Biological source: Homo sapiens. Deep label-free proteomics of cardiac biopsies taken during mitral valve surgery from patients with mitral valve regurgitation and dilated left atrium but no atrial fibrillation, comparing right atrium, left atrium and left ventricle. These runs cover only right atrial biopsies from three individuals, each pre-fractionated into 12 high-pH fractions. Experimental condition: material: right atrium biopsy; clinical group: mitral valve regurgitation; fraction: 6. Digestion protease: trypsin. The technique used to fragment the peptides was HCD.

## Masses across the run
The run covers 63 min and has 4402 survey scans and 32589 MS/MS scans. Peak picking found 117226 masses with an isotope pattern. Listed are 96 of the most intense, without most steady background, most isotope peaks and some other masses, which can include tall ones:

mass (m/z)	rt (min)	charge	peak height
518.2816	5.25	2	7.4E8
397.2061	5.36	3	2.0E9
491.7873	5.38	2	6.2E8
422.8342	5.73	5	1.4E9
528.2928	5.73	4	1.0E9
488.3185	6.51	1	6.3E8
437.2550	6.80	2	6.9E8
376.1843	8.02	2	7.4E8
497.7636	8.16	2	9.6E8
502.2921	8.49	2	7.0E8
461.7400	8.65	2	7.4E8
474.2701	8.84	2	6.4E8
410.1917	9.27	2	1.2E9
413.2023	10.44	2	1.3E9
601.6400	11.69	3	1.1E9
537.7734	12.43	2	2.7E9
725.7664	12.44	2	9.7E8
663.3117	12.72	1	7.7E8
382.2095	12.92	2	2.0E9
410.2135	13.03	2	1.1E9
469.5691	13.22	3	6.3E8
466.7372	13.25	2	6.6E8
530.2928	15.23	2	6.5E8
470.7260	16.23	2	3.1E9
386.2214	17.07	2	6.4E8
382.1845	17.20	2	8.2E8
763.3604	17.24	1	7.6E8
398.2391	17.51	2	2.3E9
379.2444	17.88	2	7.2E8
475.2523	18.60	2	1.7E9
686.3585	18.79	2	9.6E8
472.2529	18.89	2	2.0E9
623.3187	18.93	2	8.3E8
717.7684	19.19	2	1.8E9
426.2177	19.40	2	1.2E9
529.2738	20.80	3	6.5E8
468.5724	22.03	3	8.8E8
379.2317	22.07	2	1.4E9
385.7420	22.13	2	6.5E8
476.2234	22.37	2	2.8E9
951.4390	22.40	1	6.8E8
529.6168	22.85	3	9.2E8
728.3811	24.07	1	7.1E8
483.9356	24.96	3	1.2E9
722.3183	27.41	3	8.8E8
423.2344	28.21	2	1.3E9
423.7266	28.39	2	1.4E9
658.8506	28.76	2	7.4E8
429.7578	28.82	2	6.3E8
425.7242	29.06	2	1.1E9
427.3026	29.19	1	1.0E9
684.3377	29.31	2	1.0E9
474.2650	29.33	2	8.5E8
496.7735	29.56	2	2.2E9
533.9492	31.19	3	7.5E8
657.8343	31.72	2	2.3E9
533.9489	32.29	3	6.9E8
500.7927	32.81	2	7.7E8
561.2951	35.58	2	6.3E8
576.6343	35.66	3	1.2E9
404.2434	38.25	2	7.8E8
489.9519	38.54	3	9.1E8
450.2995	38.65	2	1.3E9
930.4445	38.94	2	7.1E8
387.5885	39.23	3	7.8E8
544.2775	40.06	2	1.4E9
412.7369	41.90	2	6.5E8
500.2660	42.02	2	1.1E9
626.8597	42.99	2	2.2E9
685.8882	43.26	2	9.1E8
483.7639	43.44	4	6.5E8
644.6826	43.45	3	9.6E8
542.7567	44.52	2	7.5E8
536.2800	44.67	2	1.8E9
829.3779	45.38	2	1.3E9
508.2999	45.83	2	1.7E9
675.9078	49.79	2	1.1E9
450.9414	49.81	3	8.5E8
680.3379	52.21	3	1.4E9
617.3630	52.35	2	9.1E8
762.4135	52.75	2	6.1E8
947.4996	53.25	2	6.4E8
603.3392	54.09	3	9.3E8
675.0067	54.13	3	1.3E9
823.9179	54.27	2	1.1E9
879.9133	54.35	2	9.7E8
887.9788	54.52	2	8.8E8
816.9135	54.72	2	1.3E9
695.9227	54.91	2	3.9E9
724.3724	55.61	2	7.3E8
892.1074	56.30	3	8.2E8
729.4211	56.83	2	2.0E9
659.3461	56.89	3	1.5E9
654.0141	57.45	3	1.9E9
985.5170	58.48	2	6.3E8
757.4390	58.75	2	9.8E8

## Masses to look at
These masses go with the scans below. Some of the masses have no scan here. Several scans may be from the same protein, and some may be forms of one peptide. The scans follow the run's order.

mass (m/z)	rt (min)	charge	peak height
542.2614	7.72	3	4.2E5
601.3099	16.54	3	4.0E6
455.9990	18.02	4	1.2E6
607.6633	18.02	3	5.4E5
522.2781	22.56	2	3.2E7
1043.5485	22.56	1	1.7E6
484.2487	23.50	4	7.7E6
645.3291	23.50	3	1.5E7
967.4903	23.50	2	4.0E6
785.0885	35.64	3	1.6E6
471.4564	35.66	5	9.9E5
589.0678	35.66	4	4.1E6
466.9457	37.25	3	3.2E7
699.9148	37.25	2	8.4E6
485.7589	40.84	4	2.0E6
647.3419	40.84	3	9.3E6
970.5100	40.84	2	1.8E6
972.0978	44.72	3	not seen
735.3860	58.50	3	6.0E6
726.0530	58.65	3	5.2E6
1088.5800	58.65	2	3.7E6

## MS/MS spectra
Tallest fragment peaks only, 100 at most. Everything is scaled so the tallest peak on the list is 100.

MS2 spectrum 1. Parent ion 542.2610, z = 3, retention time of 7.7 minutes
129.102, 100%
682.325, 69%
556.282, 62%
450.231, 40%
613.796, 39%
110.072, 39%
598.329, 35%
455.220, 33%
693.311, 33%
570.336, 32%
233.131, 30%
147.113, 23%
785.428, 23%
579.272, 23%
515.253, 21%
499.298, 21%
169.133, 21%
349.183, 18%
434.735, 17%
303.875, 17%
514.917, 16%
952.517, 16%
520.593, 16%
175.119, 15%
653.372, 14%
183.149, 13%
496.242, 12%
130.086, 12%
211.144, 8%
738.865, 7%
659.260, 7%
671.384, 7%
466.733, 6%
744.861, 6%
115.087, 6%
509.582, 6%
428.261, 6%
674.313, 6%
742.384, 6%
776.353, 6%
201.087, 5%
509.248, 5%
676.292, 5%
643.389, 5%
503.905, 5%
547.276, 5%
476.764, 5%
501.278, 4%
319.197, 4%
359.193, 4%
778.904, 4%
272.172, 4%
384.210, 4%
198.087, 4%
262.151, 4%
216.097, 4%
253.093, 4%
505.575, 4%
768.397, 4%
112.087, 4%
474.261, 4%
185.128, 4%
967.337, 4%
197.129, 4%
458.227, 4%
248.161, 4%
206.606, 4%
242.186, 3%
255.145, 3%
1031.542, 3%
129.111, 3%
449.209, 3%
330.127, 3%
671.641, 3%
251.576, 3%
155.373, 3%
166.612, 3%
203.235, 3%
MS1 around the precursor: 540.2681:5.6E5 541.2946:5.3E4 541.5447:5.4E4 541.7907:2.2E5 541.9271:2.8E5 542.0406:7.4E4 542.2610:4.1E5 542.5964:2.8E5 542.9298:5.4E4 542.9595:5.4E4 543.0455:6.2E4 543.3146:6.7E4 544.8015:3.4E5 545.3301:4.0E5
Assignment: ARTVAATNM[Oxidation]NETSSR (high)
Source protein: Kinesin-like protein KIF1A (KIF1A, Q12756) (or a close relative)
Fragment annotation: 112.087 -> imm. R-NH3 | 175.119 -> y1 | 262.151 -> y2 | 349.183 -> y3 | 384.210 -> b8-H2O(2+) | 428.261 -> b4 | 450.231 -> y4 | 466.733 -> b9(2+) | 499.298 -> b5 | 570.336 -> b6 | 579.272 -> y5 | 643.389 -> a7 | 653.372 -> b7-H2O | 671.384 -> b7 | 676.292 -> y6-NH3 | 693.311 -> y6 | 768.397 -> b8-NH3 | 776.353 -> y7-CH4SO | 785.428 -> b8

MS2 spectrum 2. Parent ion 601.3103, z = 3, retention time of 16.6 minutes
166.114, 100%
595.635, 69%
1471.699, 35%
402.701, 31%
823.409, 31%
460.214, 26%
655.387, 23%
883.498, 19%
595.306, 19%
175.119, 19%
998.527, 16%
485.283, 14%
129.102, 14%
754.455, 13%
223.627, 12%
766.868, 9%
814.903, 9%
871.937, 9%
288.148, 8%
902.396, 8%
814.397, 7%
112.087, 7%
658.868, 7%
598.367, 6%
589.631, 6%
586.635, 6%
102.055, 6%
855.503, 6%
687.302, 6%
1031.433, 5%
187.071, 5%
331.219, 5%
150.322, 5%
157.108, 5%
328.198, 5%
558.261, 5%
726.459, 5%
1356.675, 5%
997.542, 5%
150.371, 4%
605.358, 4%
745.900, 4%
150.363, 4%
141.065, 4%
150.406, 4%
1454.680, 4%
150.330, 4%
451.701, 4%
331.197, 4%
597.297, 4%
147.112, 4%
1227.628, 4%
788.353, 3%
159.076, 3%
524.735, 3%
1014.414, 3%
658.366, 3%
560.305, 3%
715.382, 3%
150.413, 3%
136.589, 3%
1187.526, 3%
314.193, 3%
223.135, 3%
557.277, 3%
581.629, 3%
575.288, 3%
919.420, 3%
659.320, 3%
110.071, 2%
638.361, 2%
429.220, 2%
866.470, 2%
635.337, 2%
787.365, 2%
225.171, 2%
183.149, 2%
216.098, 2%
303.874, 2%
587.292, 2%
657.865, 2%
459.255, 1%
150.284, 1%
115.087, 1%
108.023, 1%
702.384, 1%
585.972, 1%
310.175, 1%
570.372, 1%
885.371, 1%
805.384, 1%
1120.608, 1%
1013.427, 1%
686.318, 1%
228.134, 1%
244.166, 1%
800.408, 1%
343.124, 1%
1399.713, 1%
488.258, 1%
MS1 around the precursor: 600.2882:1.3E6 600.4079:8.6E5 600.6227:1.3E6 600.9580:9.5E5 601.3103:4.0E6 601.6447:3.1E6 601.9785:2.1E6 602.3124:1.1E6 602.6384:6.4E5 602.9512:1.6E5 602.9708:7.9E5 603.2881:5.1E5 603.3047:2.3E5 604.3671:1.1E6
Assignment: RLSQIGVENTEEN[Deamidated]RR (high)
Source protein: Fructose-bisphosphate aldolase C (ALDOC, P09972)
Fragment annotation: 102.055 -> imm. E | 112.087 -> imm. R-NH3 | 157.108 -> y1-H2O | 166.114 -> y2(2+) | 175.119 -> y1 | 216.098 -> int. SQ | 223.627 -> y3(2+) | 288.148 -> y4(2+) | 314.193 -> y2-NH3 | 328.198 -> b6(2+) | 331.219 -> y2 | 429.220 -> y3-NH3 | 451.701 -> y7-NH3(2+) | 460.214 -> y7(2+) | 485.283 -> b4 | 524.735 -> y8(2+) | 557.277 -> y4-H2O | 558.261 -> y4-NH3 | 570.372 -> a5 | 575.288 -> y4 | 595.306 -> precursor-H2O(3+) | 595.635 -> precursor-NH3(3+) | 598.367 -> b5 | 638.361 -> b6-NH3 | 655.387 -> b6 | 659.320 -> y11(2+) | 686.318 -> y5-H2O | 687.302 -> y5-NH3 | 726.459 -> a7 | 754.455 -> b7 | 766.868 -> y13(2+) | 787.365 -> y6-H2O | 788.353 -> y6-NH3 | 805.384 -> y6 | 814.397 -> b14(2+) | 814.903 -> y14-NH3(2+) | 823.409 -> y14(2+) | 855.503 -> a8 | 866.470 -> b8-NH3 | 883.498 -> b8 | 902.396 -> y7-NH3 | 919.420 -> y7 | 997.542 -> b9 | 1031.433 -> y8-NH3 | 1187.526 -> y10-NH3 | 1227.628 -> b11 | 1356.675 -> b12 | 1454.680 -> b13-NH3 | 1471.699 -> b13

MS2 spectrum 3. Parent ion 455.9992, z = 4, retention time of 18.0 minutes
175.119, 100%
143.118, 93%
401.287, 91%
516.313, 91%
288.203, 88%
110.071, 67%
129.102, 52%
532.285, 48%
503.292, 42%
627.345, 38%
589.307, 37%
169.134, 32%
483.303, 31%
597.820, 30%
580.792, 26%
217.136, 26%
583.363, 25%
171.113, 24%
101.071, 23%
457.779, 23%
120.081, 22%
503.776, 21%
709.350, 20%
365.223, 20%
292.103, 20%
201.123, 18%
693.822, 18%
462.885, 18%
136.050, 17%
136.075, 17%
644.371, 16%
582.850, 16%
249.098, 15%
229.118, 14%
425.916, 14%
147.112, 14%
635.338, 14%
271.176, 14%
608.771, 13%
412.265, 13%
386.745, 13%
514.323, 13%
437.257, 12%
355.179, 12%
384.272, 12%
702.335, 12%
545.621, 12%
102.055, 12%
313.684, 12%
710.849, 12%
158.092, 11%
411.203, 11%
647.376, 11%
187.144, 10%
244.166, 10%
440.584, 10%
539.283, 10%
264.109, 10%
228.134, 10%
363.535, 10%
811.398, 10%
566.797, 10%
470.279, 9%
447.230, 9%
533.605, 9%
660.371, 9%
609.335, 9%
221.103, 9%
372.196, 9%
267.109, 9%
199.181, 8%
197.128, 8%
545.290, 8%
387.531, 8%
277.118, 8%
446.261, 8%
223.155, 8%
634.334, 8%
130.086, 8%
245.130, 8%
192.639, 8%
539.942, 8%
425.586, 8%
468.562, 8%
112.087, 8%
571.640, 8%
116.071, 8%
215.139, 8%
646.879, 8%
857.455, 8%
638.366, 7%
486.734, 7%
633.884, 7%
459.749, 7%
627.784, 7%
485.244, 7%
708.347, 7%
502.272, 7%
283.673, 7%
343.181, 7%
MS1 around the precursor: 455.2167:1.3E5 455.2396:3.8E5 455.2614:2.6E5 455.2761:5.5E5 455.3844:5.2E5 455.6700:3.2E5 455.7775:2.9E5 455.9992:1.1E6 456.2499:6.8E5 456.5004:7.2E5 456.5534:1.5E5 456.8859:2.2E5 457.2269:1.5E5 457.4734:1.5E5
Assignment: GLEHRGKLDGNQDLIR (high)
Source protein: Isocitrate dehydrogenase [NADP], mitochondrial (IDH2, P48735)
Fragment annotation: 101.071 -> imm. Q | 102.055 -> imm. E | 110.071 -> imm. H | 112.087 -> imm. R-NH3 | 143.118 -> a2 | 158.092 -> y1-NH3 | 171.113 -> b2 | 175.119 -> y1 | 201.123 -> int. LD-CO | 229.118 -> int. LD | 249.098 -> int. EH-H2O | 267.109 -> int. EH | 271.176 -> y2-NH3 | 288.203 -> y2 | 313.684 -> y5-H2O(2+) | 401.287 -> y3 | 437.257 -> b8-H2O(2+) | 446.261 -> b8(2+) | 503.776 -> b9(2+) | 516.313 -> y4 | 532.285 -> b10(2+) | 580.792 -> b11-NH3(2+) | 589.307 -> b11(2+) | 627.345 -> y5-NH3 | 644.371 -> y5 | 702.335 -> b13-NH3(2+) | 710.849 -> b13(2+)

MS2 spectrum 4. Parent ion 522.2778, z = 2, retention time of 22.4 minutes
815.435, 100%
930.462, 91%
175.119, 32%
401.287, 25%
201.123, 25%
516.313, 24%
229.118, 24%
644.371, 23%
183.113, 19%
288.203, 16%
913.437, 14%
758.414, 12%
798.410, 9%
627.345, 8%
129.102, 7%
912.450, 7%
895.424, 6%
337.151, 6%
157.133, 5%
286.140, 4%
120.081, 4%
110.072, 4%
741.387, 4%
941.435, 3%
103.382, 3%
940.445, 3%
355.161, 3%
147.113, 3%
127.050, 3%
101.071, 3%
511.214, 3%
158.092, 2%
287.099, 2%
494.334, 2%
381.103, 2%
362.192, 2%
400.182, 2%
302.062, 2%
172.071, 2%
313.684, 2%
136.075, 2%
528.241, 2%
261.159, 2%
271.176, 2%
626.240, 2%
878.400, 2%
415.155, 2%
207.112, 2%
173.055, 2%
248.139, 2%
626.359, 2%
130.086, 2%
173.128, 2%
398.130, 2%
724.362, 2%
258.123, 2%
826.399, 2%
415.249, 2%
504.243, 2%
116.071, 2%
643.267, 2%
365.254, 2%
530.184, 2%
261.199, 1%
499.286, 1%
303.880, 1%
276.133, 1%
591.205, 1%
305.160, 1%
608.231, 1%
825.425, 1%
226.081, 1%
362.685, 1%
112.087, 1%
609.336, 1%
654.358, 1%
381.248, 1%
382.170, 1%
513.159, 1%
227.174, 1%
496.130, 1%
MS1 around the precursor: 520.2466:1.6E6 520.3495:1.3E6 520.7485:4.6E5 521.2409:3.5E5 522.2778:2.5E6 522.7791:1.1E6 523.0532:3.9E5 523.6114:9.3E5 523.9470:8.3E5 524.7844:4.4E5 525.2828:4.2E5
Compared with scan 3, this peptide measures about 777.43 Da lighter. Recurring here: scan 3's y1, y2, y3, y4 and y5.
Assignment: LDGNQDLIR (high)
Source protein: Isocitrate dehydrogenase [NADP], mitochondrial (IDH2, P48735)
Fragment annotation: 101.071 -> imm. Q | 112.087 -> imm. R-NH3 | 158.092 -> y1-NH3 | 172.071 -> int. GN | 173.055 -> int. DG | 175.119 -> y1 | 201.123 -> a2 | 227.174 -> int. LI | 229.118 -> b2 | 271.176 -> y2-NH3 | 286.140 -> b3 | 287.099 -> int. DGN | 288.203 -> y2 | 313.684 -> y5-H2O(2+) | 382.170 -> b4-H2O | 400.182 -> b4 | 401.287 -> y3 | 415.155 -> int. DGNQ | 499.286 -> y4-NH3 | 511.214 -> b5-NH3 | 516.313 -> y4 | 528.241 -> b5 | 626.240 -> b6-NH3 | 626.359 -> y5-H2O | 627.345 -> y5-NH3 | 643.267 -> b6 | 644.371 -> y5 | 741.387 -> y6-NH3 | 758.414 -> y6 | 798.410 -> y7-NH3 | 815.435 -> y7 | 912.450 -> y8-H2O | 913.437 -> y8-NH3 | 930.462 -> y8

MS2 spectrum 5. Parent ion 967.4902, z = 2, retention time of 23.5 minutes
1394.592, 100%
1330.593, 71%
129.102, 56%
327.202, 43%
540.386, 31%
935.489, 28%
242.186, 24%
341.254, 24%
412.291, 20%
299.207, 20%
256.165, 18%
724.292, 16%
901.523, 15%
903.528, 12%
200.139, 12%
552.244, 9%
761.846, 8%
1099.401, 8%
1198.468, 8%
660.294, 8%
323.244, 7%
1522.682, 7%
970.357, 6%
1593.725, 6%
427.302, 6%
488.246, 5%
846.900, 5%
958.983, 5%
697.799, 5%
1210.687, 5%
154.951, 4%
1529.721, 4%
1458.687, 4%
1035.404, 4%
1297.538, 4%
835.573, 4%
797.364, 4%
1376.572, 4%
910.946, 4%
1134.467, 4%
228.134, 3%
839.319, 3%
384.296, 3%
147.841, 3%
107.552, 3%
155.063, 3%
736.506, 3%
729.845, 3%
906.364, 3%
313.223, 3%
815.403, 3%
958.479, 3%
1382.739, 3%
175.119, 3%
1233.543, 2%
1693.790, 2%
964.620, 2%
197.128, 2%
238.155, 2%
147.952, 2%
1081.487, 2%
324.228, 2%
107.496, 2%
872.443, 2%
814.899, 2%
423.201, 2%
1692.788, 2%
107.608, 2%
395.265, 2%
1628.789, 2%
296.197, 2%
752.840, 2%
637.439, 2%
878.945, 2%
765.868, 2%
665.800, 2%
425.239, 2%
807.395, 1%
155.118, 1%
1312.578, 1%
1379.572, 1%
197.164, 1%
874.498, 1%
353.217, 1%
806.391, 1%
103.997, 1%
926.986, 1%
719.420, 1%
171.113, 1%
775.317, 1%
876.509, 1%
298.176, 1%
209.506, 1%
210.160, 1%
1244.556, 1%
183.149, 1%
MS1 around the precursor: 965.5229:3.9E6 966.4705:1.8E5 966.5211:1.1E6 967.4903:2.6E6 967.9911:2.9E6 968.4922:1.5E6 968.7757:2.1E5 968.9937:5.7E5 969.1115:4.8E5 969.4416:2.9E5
Assignment: IKVAKPVVEMDGDEM[Oxidation]TR (high)
Source protein: Isocitrate dehydrogenase [NADP], mitochondrial (IDH2, P48735)
Fragment annotation: 171.113 -> int. VA | 175.119 -> y1 | 197.128 -> int. PV | 200.139 -> int. AK | 242.186 -> b2 | 296.197 -> int. PVV | 299.207 -> int. KVA | 323.244 -> b3-H2O | 324.228 -> b3-NH3 | 341.254 -> b3 | 384.296 -> a4 | 395.265 -> b4-NH3 | 412.291 -> b4 | 423.201 -> y3 | 425.239 -> int. PVVE | 427.302 -> int. KVAK | 488.246 -> y4-CH4SO | 540.386 -> b5 | 552.244 -> y4 | 637.439 -> b6 | 660.294 -> y6-CH4SO | 665.800 -> y12-CH4SO(2+) | 697.799 -> y12(2+) | 724.292 -> y6 | 729.845 -> y13-CH4SO(2+) | 736.506 -> b7 | 752.840 -> y13-H2O(2+) | 761.846 -> y13(2+) | 775.317 -> y7-CH4SO | 797.364 -> y14(2+) | 814.899 -> y15-CH4SO(2+) | 815.403 -> y15-CH4SO(2+) iso1 | 835.573 -> b8 | 839.319 -> y7 | 846.900 -> y15(2+) | 878.945 -> y16-CH4SO(2+) | 906.364 -> y8-CH4SO | 910.946 -> y16(2+) | 935.489 -> precursor-CH4SO(2+) | 958.479 -> precursor-H2O(2+) | 958.983 -> precursor-NH3(2+) | 964.620 -> b9 | 970.357 -> y8 | 1035.404 -> y9-CH4SO | 1099.401 -> y9 | 1134.467 -> y10-CH4SO | 1198.468 -> y10 | 1210.687 -> b11 | 1233.543 -> y11-CH4SO | 1297.538 -> y11 | 1330.593 -> y12-CH4SO | 1376.572 -> y12-H2O | 1382.739 -> b13 | 1394.592 -> y12 | 1458.687 -> y13-CH4SO | 1522.682 -> y13 | 1529.721 -> y14-CH4SO | 1593.725 -> y14 | 1628.789 -> y15-CH4SO | 1692.788 -> y15 | 1693.790 -> y15 iso1

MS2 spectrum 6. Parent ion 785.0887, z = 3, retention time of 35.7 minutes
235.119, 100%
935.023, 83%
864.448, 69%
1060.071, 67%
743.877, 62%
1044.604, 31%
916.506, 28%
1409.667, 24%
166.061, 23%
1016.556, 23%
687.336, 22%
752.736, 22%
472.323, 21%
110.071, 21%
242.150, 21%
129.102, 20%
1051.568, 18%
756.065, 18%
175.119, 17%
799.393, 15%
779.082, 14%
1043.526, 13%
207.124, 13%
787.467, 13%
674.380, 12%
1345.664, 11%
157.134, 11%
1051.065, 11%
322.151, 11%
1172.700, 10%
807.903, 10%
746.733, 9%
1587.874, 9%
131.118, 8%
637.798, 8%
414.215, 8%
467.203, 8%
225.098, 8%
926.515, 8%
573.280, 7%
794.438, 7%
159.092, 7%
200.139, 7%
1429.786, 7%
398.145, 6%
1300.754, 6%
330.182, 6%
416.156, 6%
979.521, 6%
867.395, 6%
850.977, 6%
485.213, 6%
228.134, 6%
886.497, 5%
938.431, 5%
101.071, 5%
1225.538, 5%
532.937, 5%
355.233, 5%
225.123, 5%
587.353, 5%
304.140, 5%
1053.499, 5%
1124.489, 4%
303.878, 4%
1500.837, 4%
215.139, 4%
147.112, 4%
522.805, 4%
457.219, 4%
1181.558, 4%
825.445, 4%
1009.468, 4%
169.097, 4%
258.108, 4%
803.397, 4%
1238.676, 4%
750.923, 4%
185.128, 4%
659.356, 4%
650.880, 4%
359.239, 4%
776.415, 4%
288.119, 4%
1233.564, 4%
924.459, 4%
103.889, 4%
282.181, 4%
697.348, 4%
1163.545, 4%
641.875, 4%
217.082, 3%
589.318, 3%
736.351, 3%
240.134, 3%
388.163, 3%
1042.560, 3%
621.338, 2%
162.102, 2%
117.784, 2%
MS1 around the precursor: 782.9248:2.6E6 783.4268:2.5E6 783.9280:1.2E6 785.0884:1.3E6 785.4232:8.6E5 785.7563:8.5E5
Assignment: PHSYPALSAEQKKELSDIALR (high)
Source protein: Fructose-bisphosphate aldolase C (ALDOC, P09972)
Fragment annotation: 101.071 -> imm. Q | 110.071 -> imm. H | 157.134 -> int. AL-CO | 169.097 -> int. PA | 175.119 -> y1 | 185.128 -> int. AL | 207.124 -> a2 | 225.098 -> int. HS | 235.119 -> b2 | 258.108 -> int. EQ | 282.181 -> int. PAL | 288.119 -> int. SAE | 304.140 -> b3-H2O | 322.151 -> b3 | 359.239 -> y3 | 388.163 -> int. HSY | 457.219 -> a4 | 467.203 -> b4-H2O | 472.323 -> y4 | 485.213 -> b4 | 522.805 -> y9(2+) | 587.353 -> y5 | 641.875 -> y11-H2O(2+) | 650.880 -> y11(2+) | 674.380 -> y6 | 750.923 -> y13(2+) | 752.736 -> y20(3+) | 779.082 -> precursor-H2O(3+) | 787.467 -> y7 | 794.438 -> y14(2+) | 850.977 -> y15(2+) | 886.497 -> y16(2+) | 916.506 -> y8 | 924.459 -> b9 | 926.515 -> y17-NH3(2+) | 935.023 -> y17(2+) | 1016.556 -> y18(2+) | 1044.604 -> y9 | 1051.065 -> y19-H2O(2+) | 1051.568 -> y19-NH3(2+) | 1053.499 -> b10 | 1060.071 -> y19(2+) | 1163.545 -> b11-H2O | 1172.700 -> y10 | 1181.558 -> b11 | 1300.754 -> y11 | 1429.786 -> y12 | 1500.837 -> y13 | 1587.874 -> y14

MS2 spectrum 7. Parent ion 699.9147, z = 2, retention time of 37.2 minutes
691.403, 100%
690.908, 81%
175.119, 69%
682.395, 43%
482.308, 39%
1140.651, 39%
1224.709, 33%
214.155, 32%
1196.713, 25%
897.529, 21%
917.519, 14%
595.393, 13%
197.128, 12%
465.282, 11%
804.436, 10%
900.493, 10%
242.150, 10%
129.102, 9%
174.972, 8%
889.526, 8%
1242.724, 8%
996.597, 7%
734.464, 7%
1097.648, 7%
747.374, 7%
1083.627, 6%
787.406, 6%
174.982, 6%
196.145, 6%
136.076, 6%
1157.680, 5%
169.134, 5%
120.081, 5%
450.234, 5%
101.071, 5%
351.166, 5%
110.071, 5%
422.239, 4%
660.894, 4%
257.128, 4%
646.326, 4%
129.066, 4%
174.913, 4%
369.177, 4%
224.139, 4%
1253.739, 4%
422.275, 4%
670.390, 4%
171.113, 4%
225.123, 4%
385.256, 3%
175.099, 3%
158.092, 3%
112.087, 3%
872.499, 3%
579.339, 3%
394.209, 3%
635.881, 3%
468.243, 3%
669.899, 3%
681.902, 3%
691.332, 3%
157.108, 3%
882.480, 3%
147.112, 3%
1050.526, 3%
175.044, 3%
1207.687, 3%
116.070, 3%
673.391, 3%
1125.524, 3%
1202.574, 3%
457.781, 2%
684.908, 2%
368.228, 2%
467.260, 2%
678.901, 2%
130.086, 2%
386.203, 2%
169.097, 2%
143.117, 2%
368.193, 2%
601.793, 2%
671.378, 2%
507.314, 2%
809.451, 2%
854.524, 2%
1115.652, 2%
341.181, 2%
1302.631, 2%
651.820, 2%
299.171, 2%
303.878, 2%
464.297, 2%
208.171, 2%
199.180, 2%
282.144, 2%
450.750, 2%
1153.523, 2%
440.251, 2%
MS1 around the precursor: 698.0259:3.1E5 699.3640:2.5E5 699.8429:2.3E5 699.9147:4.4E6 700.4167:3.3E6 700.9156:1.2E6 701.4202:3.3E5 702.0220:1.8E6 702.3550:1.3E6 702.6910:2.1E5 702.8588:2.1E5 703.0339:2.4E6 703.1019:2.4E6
Assignment: QIGSVYRLPPLR (high)
Source protein: Histidine-rich glycoprotein (HRG, P04196)
Fragment annotation: 101.071 -> a1 | 112.087 -> imm. R-NH3 | 136.076 -> imm. Y | 143.117 -> int. IG-CO | 157.108 -> y1-H2O | 158.092 -> y1-NH3 | 171.113 -> int. IG | 175.119 -> y1 | 214.155 -> a2 | 224.139 -> b2-H2O | 225.123 -> b2-NH3 | 242.150 -> b2 | 282.144 -> b3-NH3 | 299.171 -> b3 | 368.193 -> b4-H2O | 368.228 -> y3-NH3 | 369.177 -> b4-NH3 | 385.256 -> y3 | 386.203 -> b4 | 394.209 -> b7-NH3(2+) | 450.750 -> b8-NH3(2+) | 457.781 -> y7(2+) | 464.297 -> y4-H2O | 465.282 -> y4-NH3 | 467.260 -> b5-H2O | 468.243 -> b5-NH3 | 482.308 -> y4 | 507.314 -> y8(2+) | 579.339 -> y10(2+) | 595.393 -> y5 | 635.881 -> y11(2+) | 690.908 -> precursor-H2O(2+) | 691.403 -> precursor-NH3(2+) | 734.464 -> y6-NH3 | 787.406 -> b7-NH3 | 804.436 -> b7 | 889.526 -> a8 | 897.529 -> y7-NH3 | 900.493 -> b8-NH3 | 917.519 -> b8 | 996.597 -> y8-NH3 | 1083.627 -> y9-NH3 | 1140.651 -> y10-NH3 | 1157.680 -> y10 | 1196.713 -> a11 | 1207.687 -> b11-NH3 | 1224.709 -> b11 | 1253.739 -> y11-NH3

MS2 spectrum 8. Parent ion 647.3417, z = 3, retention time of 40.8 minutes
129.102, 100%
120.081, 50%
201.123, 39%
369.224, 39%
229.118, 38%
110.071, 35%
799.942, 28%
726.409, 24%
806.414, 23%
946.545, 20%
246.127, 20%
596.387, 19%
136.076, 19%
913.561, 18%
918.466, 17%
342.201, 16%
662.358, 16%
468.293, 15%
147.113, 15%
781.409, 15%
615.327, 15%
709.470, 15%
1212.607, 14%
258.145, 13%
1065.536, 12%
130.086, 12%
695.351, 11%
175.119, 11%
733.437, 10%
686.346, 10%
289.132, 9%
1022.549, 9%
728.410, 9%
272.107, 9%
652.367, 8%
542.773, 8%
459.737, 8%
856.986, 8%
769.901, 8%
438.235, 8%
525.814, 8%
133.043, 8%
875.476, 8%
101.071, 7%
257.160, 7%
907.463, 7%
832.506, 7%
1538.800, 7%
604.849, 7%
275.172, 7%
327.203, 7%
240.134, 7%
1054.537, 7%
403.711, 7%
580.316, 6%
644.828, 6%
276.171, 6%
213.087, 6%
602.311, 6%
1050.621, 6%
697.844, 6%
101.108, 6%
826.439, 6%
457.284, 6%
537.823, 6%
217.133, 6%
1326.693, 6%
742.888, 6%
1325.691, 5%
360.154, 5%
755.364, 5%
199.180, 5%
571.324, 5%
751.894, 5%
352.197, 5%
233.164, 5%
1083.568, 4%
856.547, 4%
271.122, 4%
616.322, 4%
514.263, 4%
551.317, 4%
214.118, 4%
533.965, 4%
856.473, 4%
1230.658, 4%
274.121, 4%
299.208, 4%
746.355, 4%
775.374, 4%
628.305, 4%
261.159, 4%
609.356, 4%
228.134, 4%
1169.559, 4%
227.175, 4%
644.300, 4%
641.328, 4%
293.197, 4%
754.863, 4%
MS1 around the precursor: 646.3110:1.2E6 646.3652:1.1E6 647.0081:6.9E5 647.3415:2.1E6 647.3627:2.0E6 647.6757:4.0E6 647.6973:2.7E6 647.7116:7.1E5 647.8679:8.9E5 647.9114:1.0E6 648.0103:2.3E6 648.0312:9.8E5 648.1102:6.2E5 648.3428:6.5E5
Assignment: KC[Carbamidomethyl]IGGVIFFHETLYQK (high)
Source protein: Fructose-bisphosphate aldolase C (ALDOC, P09972)
Fragment annotation: 101.071 -> imm. Q | 101.108 -> a1 | 110.071 -> imm. H | 120.081 -> imm. F | 129.102 -> y1-H2O | 130.086 -> y1-NH3 | 133.043 -> imm. C(cam) | 136.076 -> imm. Y | 147.113 -> y1 | 214.118 -> int. GGV | 228.134 -> int. IGG | 257.160 -> y2-H2O | 258.145 -> y2-NH3 | 271.122 -> b2-H2O | 272.107 -> b2-NH3 | 275.172 -> y2 | 289.132 -> b2 | 327.203 -> int. IGGV | 438.235 -> y3 | 459.737 -> y7(2+) | 551.317 -> y4 | 615.327 -> b6 | 644.828 -> b11(2+) | 652.367 -> y5 | 686.346 -> b12-H2O(2+) | 695.351 -> b12(2+) | 728.410 -> b7 | 742.888 -> b13-H2O(2+) | 751.894 -> b13(2+) | 769.901 -> y13(2+) | 781.409 -> y6 | 826.439 -> y14(2+) | 875.476 -> b8 | 918.466 -> y7 | 1022.549 -> b9 | 1065.536 -> y8 | 1212.607 -> y9 | 1325.691 -> y10 | 1326.693 -> y10 iso1 | 1538.800 -> y13
Probable second peptide in the scan: DLLFKDSAHGFLKVPPR (3+), giving 175.119 -> y1 | 229.118 -> b2 | 342.201 -> b3 | 369.224 -> y3 | 468.293 -> y4 | 596.387 -> y5 | 709.470 -> y6 | 913.561 -> y8 | 1050.621 -> y9

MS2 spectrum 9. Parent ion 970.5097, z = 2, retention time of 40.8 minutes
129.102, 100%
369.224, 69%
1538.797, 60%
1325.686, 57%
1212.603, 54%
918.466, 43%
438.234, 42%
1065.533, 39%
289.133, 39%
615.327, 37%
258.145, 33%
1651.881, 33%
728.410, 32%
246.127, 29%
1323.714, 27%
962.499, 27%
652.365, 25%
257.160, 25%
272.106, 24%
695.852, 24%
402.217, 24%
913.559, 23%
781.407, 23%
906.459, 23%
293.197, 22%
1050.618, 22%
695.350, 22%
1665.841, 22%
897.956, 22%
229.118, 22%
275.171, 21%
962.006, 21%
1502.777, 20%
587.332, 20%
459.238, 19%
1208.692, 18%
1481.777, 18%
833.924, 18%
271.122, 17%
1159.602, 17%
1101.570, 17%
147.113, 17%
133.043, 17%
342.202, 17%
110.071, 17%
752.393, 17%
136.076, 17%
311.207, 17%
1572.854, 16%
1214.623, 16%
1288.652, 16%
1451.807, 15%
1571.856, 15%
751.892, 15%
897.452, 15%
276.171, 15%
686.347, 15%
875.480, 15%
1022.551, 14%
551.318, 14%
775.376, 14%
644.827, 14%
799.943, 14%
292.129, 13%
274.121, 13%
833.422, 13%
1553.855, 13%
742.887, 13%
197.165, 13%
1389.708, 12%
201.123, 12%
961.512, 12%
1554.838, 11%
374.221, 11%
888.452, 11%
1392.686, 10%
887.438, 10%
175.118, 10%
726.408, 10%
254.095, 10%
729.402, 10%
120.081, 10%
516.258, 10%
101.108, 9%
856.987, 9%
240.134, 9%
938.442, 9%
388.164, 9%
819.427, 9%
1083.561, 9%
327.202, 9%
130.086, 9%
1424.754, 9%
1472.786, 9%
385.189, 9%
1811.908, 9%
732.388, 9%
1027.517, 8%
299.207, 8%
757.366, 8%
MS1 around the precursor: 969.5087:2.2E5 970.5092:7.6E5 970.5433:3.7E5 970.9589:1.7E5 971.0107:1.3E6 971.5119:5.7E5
The same neutral mass as scan 8, in a different charge state and at about the same time. Shared peaks include scan 8's y4, y5, y6, y7, y8, y9, y10 and y13.
Assignment: KC[Carbamidomethyl]IGGVIFFHETLYQK (high)
Source protein: Fructose-bisphosphate aldolase C (ALDOC, P09972)
Fragment annotation: 101.108 -> a1 | 110.071 -> imm. H | 120.081 -> imm. F | 129.102 -> y1-H2O | 130.086 -> y1-NH3 | 133.043 -> imm. C(cam) | 136.076 -> imm. Y | 147.113 -> y1 | 246.127 -> int. C[Carbamidomethyl]I-CO | 257.160 -> y2-H2O | 258.145 -> y2-NH3 | 271.122 -> b2-H2O | 272.106 -> b2-NH3 | 274.121 -> int. C[Carbamidomethyl]I | 275.171 -> y2 | 289.133 -> b2 | 292.129 -> int. YQ | 327.202 -> int. IGGV | 374.221 -> a3 | 385.189 -> b3-NH3 | 388.164 -> int. C[Carbamidomethyl]IGG | 402.217 -> b3 | 438.234 -> y3 | 459.238 -> b4 | 516.258 -> b5 | 551.318 -> y4 | 587.332 -> a6 | 615.327 -> b6 | 644.827 -> b11(2+) | 652.365 -> y5 | 686.347 -> b12-H2O(2+) | 695.350 -> b12(2+) | 695.852 -> b12(2+) iso1 | 728.410 -> b7 | 732.388 -> y12-H2O(2+) | 742.887 -> b13-H2O(2+) | 751.892 -> b13(2+) | 752.393 -> b13(2+) iso1 | 781.407 -> y6 | 833.422 -> b14(2+) | 833.924 -> b14(2+) iso1 | 875.480 -> b8 | 888.452 -> b15-H2O(2+) | 897.452 -> b15(2+) | 897.956 -> b15(2+) iso1 | 906.459 -> y15(2+) | 918.466 -> y7 | 1022.551 -> b9 | 1065.533 -> y8 | 1159.602 -> b10 | 1212.603 -> y9 | 1288.652 -> b11 | 1325.686 -> y10 | 1389.708 -> b12 | 1424.754 -> y11 | 1481.777 -> y12 | 1502.777 -> b13 | 1538.797 -> y13 | 1651.881 -> y14 | 1665.841 -> b14 | 1811.908 -> y15

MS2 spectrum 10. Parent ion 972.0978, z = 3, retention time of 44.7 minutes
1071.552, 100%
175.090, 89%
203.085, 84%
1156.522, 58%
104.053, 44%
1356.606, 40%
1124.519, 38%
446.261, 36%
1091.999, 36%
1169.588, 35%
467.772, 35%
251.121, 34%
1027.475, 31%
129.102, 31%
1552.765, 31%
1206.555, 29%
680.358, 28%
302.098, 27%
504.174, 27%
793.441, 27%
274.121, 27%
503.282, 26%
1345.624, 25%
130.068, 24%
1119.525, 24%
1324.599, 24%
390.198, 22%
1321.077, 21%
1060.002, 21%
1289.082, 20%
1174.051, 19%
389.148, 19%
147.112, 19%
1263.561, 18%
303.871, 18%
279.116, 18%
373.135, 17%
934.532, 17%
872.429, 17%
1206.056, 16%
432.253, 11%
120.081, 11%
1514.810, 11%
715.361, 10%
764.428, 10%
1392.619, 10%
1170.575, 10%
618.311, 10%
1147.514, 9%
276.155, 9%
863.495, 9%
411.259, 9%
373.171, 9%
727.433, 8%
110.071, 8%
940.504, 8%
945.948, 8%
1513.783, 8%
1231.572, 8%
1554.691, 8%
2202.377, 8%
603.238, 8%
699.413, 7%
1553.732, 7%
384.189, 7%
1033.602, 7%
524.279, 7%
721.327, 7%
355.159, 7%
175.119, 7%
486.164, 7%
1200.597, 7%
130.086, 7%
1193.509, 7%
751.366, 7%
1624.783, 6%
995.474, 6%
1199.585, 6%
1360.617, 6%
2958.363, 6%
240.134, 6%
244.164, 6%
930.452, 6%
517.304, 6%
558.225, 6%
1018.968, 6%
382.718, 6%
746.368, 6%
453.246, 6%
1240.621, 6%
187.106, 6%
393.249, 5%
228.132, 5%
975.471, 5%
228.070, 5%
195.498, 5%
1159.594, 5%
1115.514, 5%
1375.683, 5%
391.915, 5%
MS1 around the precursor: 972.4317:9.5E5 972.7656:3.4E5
Assignment: MAADDVEEYM[Oxidation]IERPEPEFQDLNEK (high)
Source protein: Programmed cell death protein 10 (PDCD10, Q9BUL8)
Fragment annotation: 104.053 -> imm. M | 120.081 -> imm. F | 129.102 -> y1-H2O | 130.068 -> y2-NH3(2+) | 130.086 -> y1-NH3 | 147.112 -> y1 | 175.090 -> a2 | 203.085 -> b2 | 228.132 -> int. LN | 274.121 -> b3 | 276.155 -> y2 | 302.098 -> int. ADD | 373.135 -> int. AADD | 373.171 -> y3-NH3 | 389.148 -> b4 | 390.198 -> y3 | 486.164 -> b5-H2O | 503.282 -> y4 | 504.174 -> b5 | 603.238 -> b6 | 618.311 -> y5 | 746.368 -> y6 | 751.366 -> y12(2+) | 872.429 -> y14(2+) | 945.948 -> y15(2+) | 995.474 -> y16-CH4SO(2+) | 1018.968 -> y16-NH3(2+) | 1027.475 -> y16(2+) | 1060.002 -> y17-CH4SO(2+) | 1091.999 -> y17(2+) | 1119.525 -> y9 | 1124.519 -> y18-CH4SO(2+) | 1147.514 -> y18-H2O(2+) | 1156.522 -> y18(2+) | 1174.051 -> y19-CH4SO(2+) | 1206.056 -> y19(2+) | 1206.555 -> y19(2+) iso1 | 1231.572 -> y20-CH4SO(2+) | 1263.561 -> y20(2+) | 1289.082 -> y21-CH4SO(2+) | 1321.077 -> y21(2+) | 1324.599 -> y22-CH4SO(2+) | 1345.624 -> y11 | 1356.606 -> y22(2+)

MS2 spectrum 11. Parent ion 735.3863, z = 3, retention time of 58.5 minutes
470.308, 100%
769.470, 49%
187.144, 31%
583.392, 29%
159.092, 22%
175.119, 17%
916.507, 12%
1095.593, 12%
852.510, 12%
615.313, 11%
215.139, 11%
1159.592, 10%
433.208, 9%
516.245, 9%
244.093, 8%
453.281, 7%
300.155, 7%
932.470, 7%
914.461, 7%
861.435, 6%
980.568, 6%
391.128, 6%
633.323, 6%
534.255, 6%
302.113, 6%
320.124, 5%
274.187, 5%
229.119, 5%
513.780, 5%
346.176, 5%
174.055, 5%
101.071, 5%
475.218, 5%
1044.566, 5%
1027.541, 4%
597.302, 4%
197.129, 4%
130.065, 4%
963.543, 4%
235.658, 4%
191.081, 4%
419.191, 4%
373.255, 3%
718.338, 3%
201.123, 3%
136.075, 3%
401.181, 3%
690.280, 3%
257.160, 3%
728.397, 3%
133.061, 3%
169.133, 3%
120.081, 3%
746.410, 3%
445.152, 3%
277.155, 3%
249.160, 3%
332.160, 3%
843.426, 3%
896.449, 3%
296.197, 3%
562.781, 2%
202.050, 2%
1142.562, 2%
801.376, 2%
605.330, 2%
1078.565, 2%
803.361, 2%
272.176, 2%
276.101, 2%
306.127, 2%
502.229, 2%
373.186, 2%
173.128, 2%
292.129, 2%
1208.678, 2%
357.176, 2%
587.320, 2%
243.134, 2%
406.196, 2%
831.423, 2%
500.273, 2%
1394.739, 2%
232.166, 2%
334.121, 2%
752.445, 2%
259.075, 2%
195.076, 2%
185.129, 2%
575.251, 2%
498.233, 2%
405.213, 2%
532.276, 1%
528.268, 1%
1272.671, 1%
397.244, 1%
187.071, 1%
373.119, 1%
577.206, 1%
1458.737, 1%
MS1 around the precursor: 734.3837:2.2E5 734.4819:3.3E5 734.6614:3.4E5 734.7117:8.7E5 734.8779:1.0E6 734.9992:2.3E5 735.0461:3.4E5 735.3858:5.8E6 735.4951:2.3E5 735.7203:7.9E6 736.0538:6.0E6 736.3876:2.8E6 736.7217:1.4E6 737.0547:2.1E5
Assignment: TLW[Dioxidation]TVLDAIDQM[Oxidation]WLPVVR (fairly high)
Source protein: Phosphoglycerate mutase 1 (PGAM1, P18669) (or a close relative)
Fragment annotation: 101.071 -> imm. Q | 159.092 -> imm. W | 173.128 -> int. TV-CO | 175.119 -> y1 | 185.129 -> int. AI | 187.071 -> int. DA | 187.144 -> a2 | 197.129 -> b2-H2O | 201.123 -> int. TV | 215.139 -> b2 | 229.119 -> int. LD | 235.658 -> y4(2+) | 244.093 -> int. DQ | 257.160 -> y2-NH3 | 274.187 -> y2 | 276.101 -> int. QM[Oxidation] | 292.129 -> int. W[Dioxidation]T-CO | 296.197 -> int. PVV | 300.155 -> int. LDA | 302.113 -> int. W[Dioxidation]T-H2O | 306.127 -> int. M[Oxidation]W-CO | 320.124 -> int. W[Dioxidation]T | 332.160 -> int. LW[Dioxidation] | 334.121 -> int. M[Oxidation]W | 357.176 -> int. IDQ | 373.255 -> y3 | 391.128 -> int. DQM[Oxidation] | 401.181 -> int. W[Dioxidation]TV-H2O | 405.213 -> a3 | 419.191 -> int. W[Dioxidation]TV | 433.208 -> b3 | 453.281 -> y4-NH3 | 470.308 -> y4 | 516.245 -> b4-H2O | 532.276 -> int. LW[Dioxidation]TV | 534.255 -> b4 | 577.206 -> int. DQM[Oxidation]W | 583.392 -> y5 | 605.330 -> a5 | 615.313 -> b5-H2O | 633.323 -> b5 | 728.397 -> b6-H2O | 746.410 -> b6 | 752.445 -> y6-NH3 | 769.470 -> y6 | 843.426 -> b7-H2O | 852.510 -> y7-CH4SO | 861.435 -> b7 | 914.461 -> b8-H2O | 916.507 -> y7 | 932.470 -> b8 | 980.568 -> y8-CH4SO | 1027.541 -> b9-H2O | 1044.566 -> y8 | 1095.593 -> y9-CH4SO | 1142.562 -> b10-H2O | 1159.592 -> y9 | 1208.678 -> y10-CH4SO | 1272.671 -> y10 | 1394.739 -> y12-CH4SO | 1458.737 -> y12

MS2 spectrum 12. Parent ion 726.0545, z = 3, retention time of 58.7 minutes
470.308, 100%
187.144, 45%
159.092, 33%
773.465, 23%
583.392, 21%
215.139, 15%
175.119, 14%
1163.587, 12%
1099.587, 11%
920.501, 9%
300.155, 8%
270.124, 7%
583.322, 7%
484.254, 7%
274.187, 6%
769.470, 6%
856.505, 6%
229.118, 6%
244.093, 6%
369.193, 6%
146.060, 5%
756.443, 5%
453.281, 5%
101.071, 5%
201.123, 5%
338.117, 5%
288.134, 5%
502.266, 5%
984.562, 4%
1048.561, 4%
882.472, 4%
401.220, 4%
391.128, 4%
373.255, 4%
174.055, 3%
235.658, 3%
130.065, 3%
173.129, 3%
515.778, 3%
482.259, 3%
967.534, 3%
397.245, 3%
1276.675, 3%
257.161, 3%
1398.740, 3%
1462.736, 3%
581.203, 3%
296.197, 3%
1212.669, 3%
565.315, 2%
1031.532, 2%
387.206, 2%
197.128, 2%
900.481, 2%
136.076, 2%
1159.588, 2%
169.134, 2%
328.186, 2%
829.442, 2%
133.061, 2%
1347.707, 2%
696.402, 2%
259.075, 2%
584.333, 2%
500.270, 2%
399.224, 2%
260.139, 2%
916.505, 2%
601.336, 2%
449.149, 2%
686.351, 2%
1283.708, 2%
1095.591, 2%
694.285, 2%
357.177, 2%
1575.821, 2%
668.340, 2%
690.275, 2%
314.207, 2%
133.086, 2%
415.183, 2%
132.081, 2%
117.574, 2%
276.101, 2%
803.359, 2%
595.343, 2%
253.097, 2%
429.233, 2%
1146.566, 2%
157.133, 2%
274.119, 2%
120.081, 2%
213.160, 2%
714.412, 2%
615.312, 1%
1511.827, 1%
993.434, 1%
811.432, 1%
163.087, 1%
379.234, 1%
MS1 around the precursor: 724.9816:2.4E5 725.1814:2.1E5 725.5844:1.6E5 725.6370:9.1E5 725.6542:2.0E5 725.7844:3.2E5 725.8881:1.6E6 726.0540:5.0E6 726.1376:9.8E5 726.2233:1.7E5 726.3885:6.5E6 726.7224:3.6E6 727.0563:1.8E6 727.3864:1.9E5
Compared with scan 11, the neutral mass is about 28.00 Da lighter. The peaks in common include scan 11's b2, y1, y2, y3, y4, y4(2+) and y5.
Assignment: TLWTVLDAIDQM[Oxidation]W[Trp->Kynurenin]LPVVR (fairly high)
Source protein: Phosphoglycerate mutase 1 (PGAM1, P18669) (or a close relative)
Fragment annotation: 101.071 -> imm. Q | 159.092 -> imm. W | 173.129 -> int. TV-CO | 175.119 -> y1 | 187.144 -> a2 | 197.128 -> b2-H2O | 201.123 -> int. TV | 213.160 -> int. VL | 215.139 -> b2 | 229.118 -> int. LD | 235.658 -> y4(2+) | 244.093 -> int. DQ | 257.161 -> y2-NH3 | 260.139 -> int. WT-CO | 270.124 -> int. WT-H2O | 274.187 -> y2 | 276.101 -> int. QM[Oxidation] | 288.134 -> int. WT | 296.197 -> int. PVV | 300.155 -> int. LDA | 314.207 -> int. TVL | 328.186 -> int. VLD | 338.117 -> int. M[Oxidation]W[Trp->Kynurenin] | 357.177 -> int. IDQ | 369.193 -> int. WTV-H2O | 373.255 -> y3 | 387.206 -> int. WTV | 391.128 -> int. DQM[Oxidation] | 399.224 -> int. VLDA | 401.220 -> b3 | 415.183 -> int. DAID | 429.233 -> int. TVLD | 453.281 -> y4-NH3 | 470.308 -> y4 | 484.254 -> b4-H2O | 502.266 -> b4 | 581.203 -> int. DQM[Oxidation]W[Trp->Kynurenin] | 583.322 -> b5-H2O | 583.392 -> y5 | 601.336 -> b5 | 696.402 -> b6-H2O | 714.412 -> b6 | 756.443 -> y6-NH3 | 773.465 -> y6 | 811.432 -> b7-H2O | 829.442 -> b7 | 856.505 -> y7-CH4SO | 882.472 -> b8-H2O | 900.481 -> b8 | 920.501 -> y7 | 984.562 -> y8-CH4SO | 1031.532 -> y8-NH3 | 1048.561 -> y8 | 1099.587 -> y9-CH4SO | 1146.566 -> y9-NH3 | 1163.587 -> y9 | 1212.669 -> y10-CH4SO | 1276.675 -> y10 | 1283.708 -> y11-CH4SO | 1347.707 -> y11 | 1398.740 -> y12-CH4SO | 1462.736 -> y12 | 1511.827 -> y13-CH4SO | 1575.821 -> y13

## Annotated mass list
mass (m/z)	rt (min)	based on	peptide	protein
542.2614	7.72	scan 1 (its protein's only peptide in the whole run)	ARTVAATNM[Oxidation]NETSSR	KIF1A (or a close relative) (rests on one peptide)
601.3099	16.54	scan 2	RLSQIGVENTEEN[Deamidated]RR	ALDOC
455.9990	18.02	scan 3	GLEHRGKLDGNQDLIR	IDH2
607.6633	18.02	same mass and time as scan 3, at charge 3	GLEHRGKLDGNQDLIR	IDH2
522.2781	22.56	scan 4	LDGNQDLIR	IDH2
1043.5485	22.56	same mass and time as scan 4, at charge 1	LDGNQDLIR	IDH2
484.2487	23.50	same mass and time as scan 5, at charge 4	IKVAKPVVEMDGDEM[Oxidation]TR	IDH2
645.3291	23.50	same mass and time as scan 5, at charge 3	IKVAKPVVEMDGDEM[Oxidation]TR	IDH2
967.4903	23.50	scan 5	IKVAKPVVEMDGDEM[Oxidation]TR	IDH2
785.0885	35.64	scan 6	PHSYPALSAEQKKELSDIALR	ALDOC
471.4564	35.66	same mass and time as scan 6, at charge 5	PHSYPALSAEQKKELSDIALR	ALDOC
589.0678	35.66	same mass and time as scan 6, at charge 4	PHSYPALSAEQKKELSDIALR	ALDOC
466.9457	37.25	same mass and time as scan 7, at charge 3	QIGSVYRLPPLR	HRG
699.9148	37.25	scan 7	QIGSVYRLPPLR	HRG
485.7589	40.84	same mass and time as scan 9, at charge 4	KC[Carbamidomethyl]IGGVIFFHETLYQK	ALDOC
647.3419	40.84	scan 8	KC[Carbamidomethyl]IGGVIFFHETLYQK	ALDOC
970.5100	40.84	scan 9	KC[Carbamidomethyl]IGGVIFFHETLYQK	ALDOC
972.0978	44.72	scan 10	MAADDVEEYM[Oxidation]IERPEPEFQDLNEK	PDCD10
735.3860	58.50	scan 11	TLW[Dioxidation]TVLDAIDQM[Oxidation]WLPVVR	PGAM1 (or a close relative)
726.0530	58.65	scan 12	TLWTVLDAIDQM[Oxidation]W[Trp->Kynurenin]LPVVR	PGAM1 (or a close relative)
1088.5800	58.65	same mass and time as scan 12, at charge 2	TLWTVLDAIDQM[Oxidation]W[Trp->Kynurenin]LPVVR	PGAM1 (or a close relative)

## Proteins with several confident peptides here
- Scans 2, 6, 8 and 9: 3 peptides of Fructose-bisphosphate aldolase C (ALDOC, P09972). These scans cover residues 2-22, 43-57 and 72-87 of its 364 residues.
- Scans 3, 4 and 5: 3 peptides of Isocitrate dehydrogenase [NADP], mitochondrial (IDH2, P48735). These scans cover residues 44-60 and 378-393 of its 452 residues.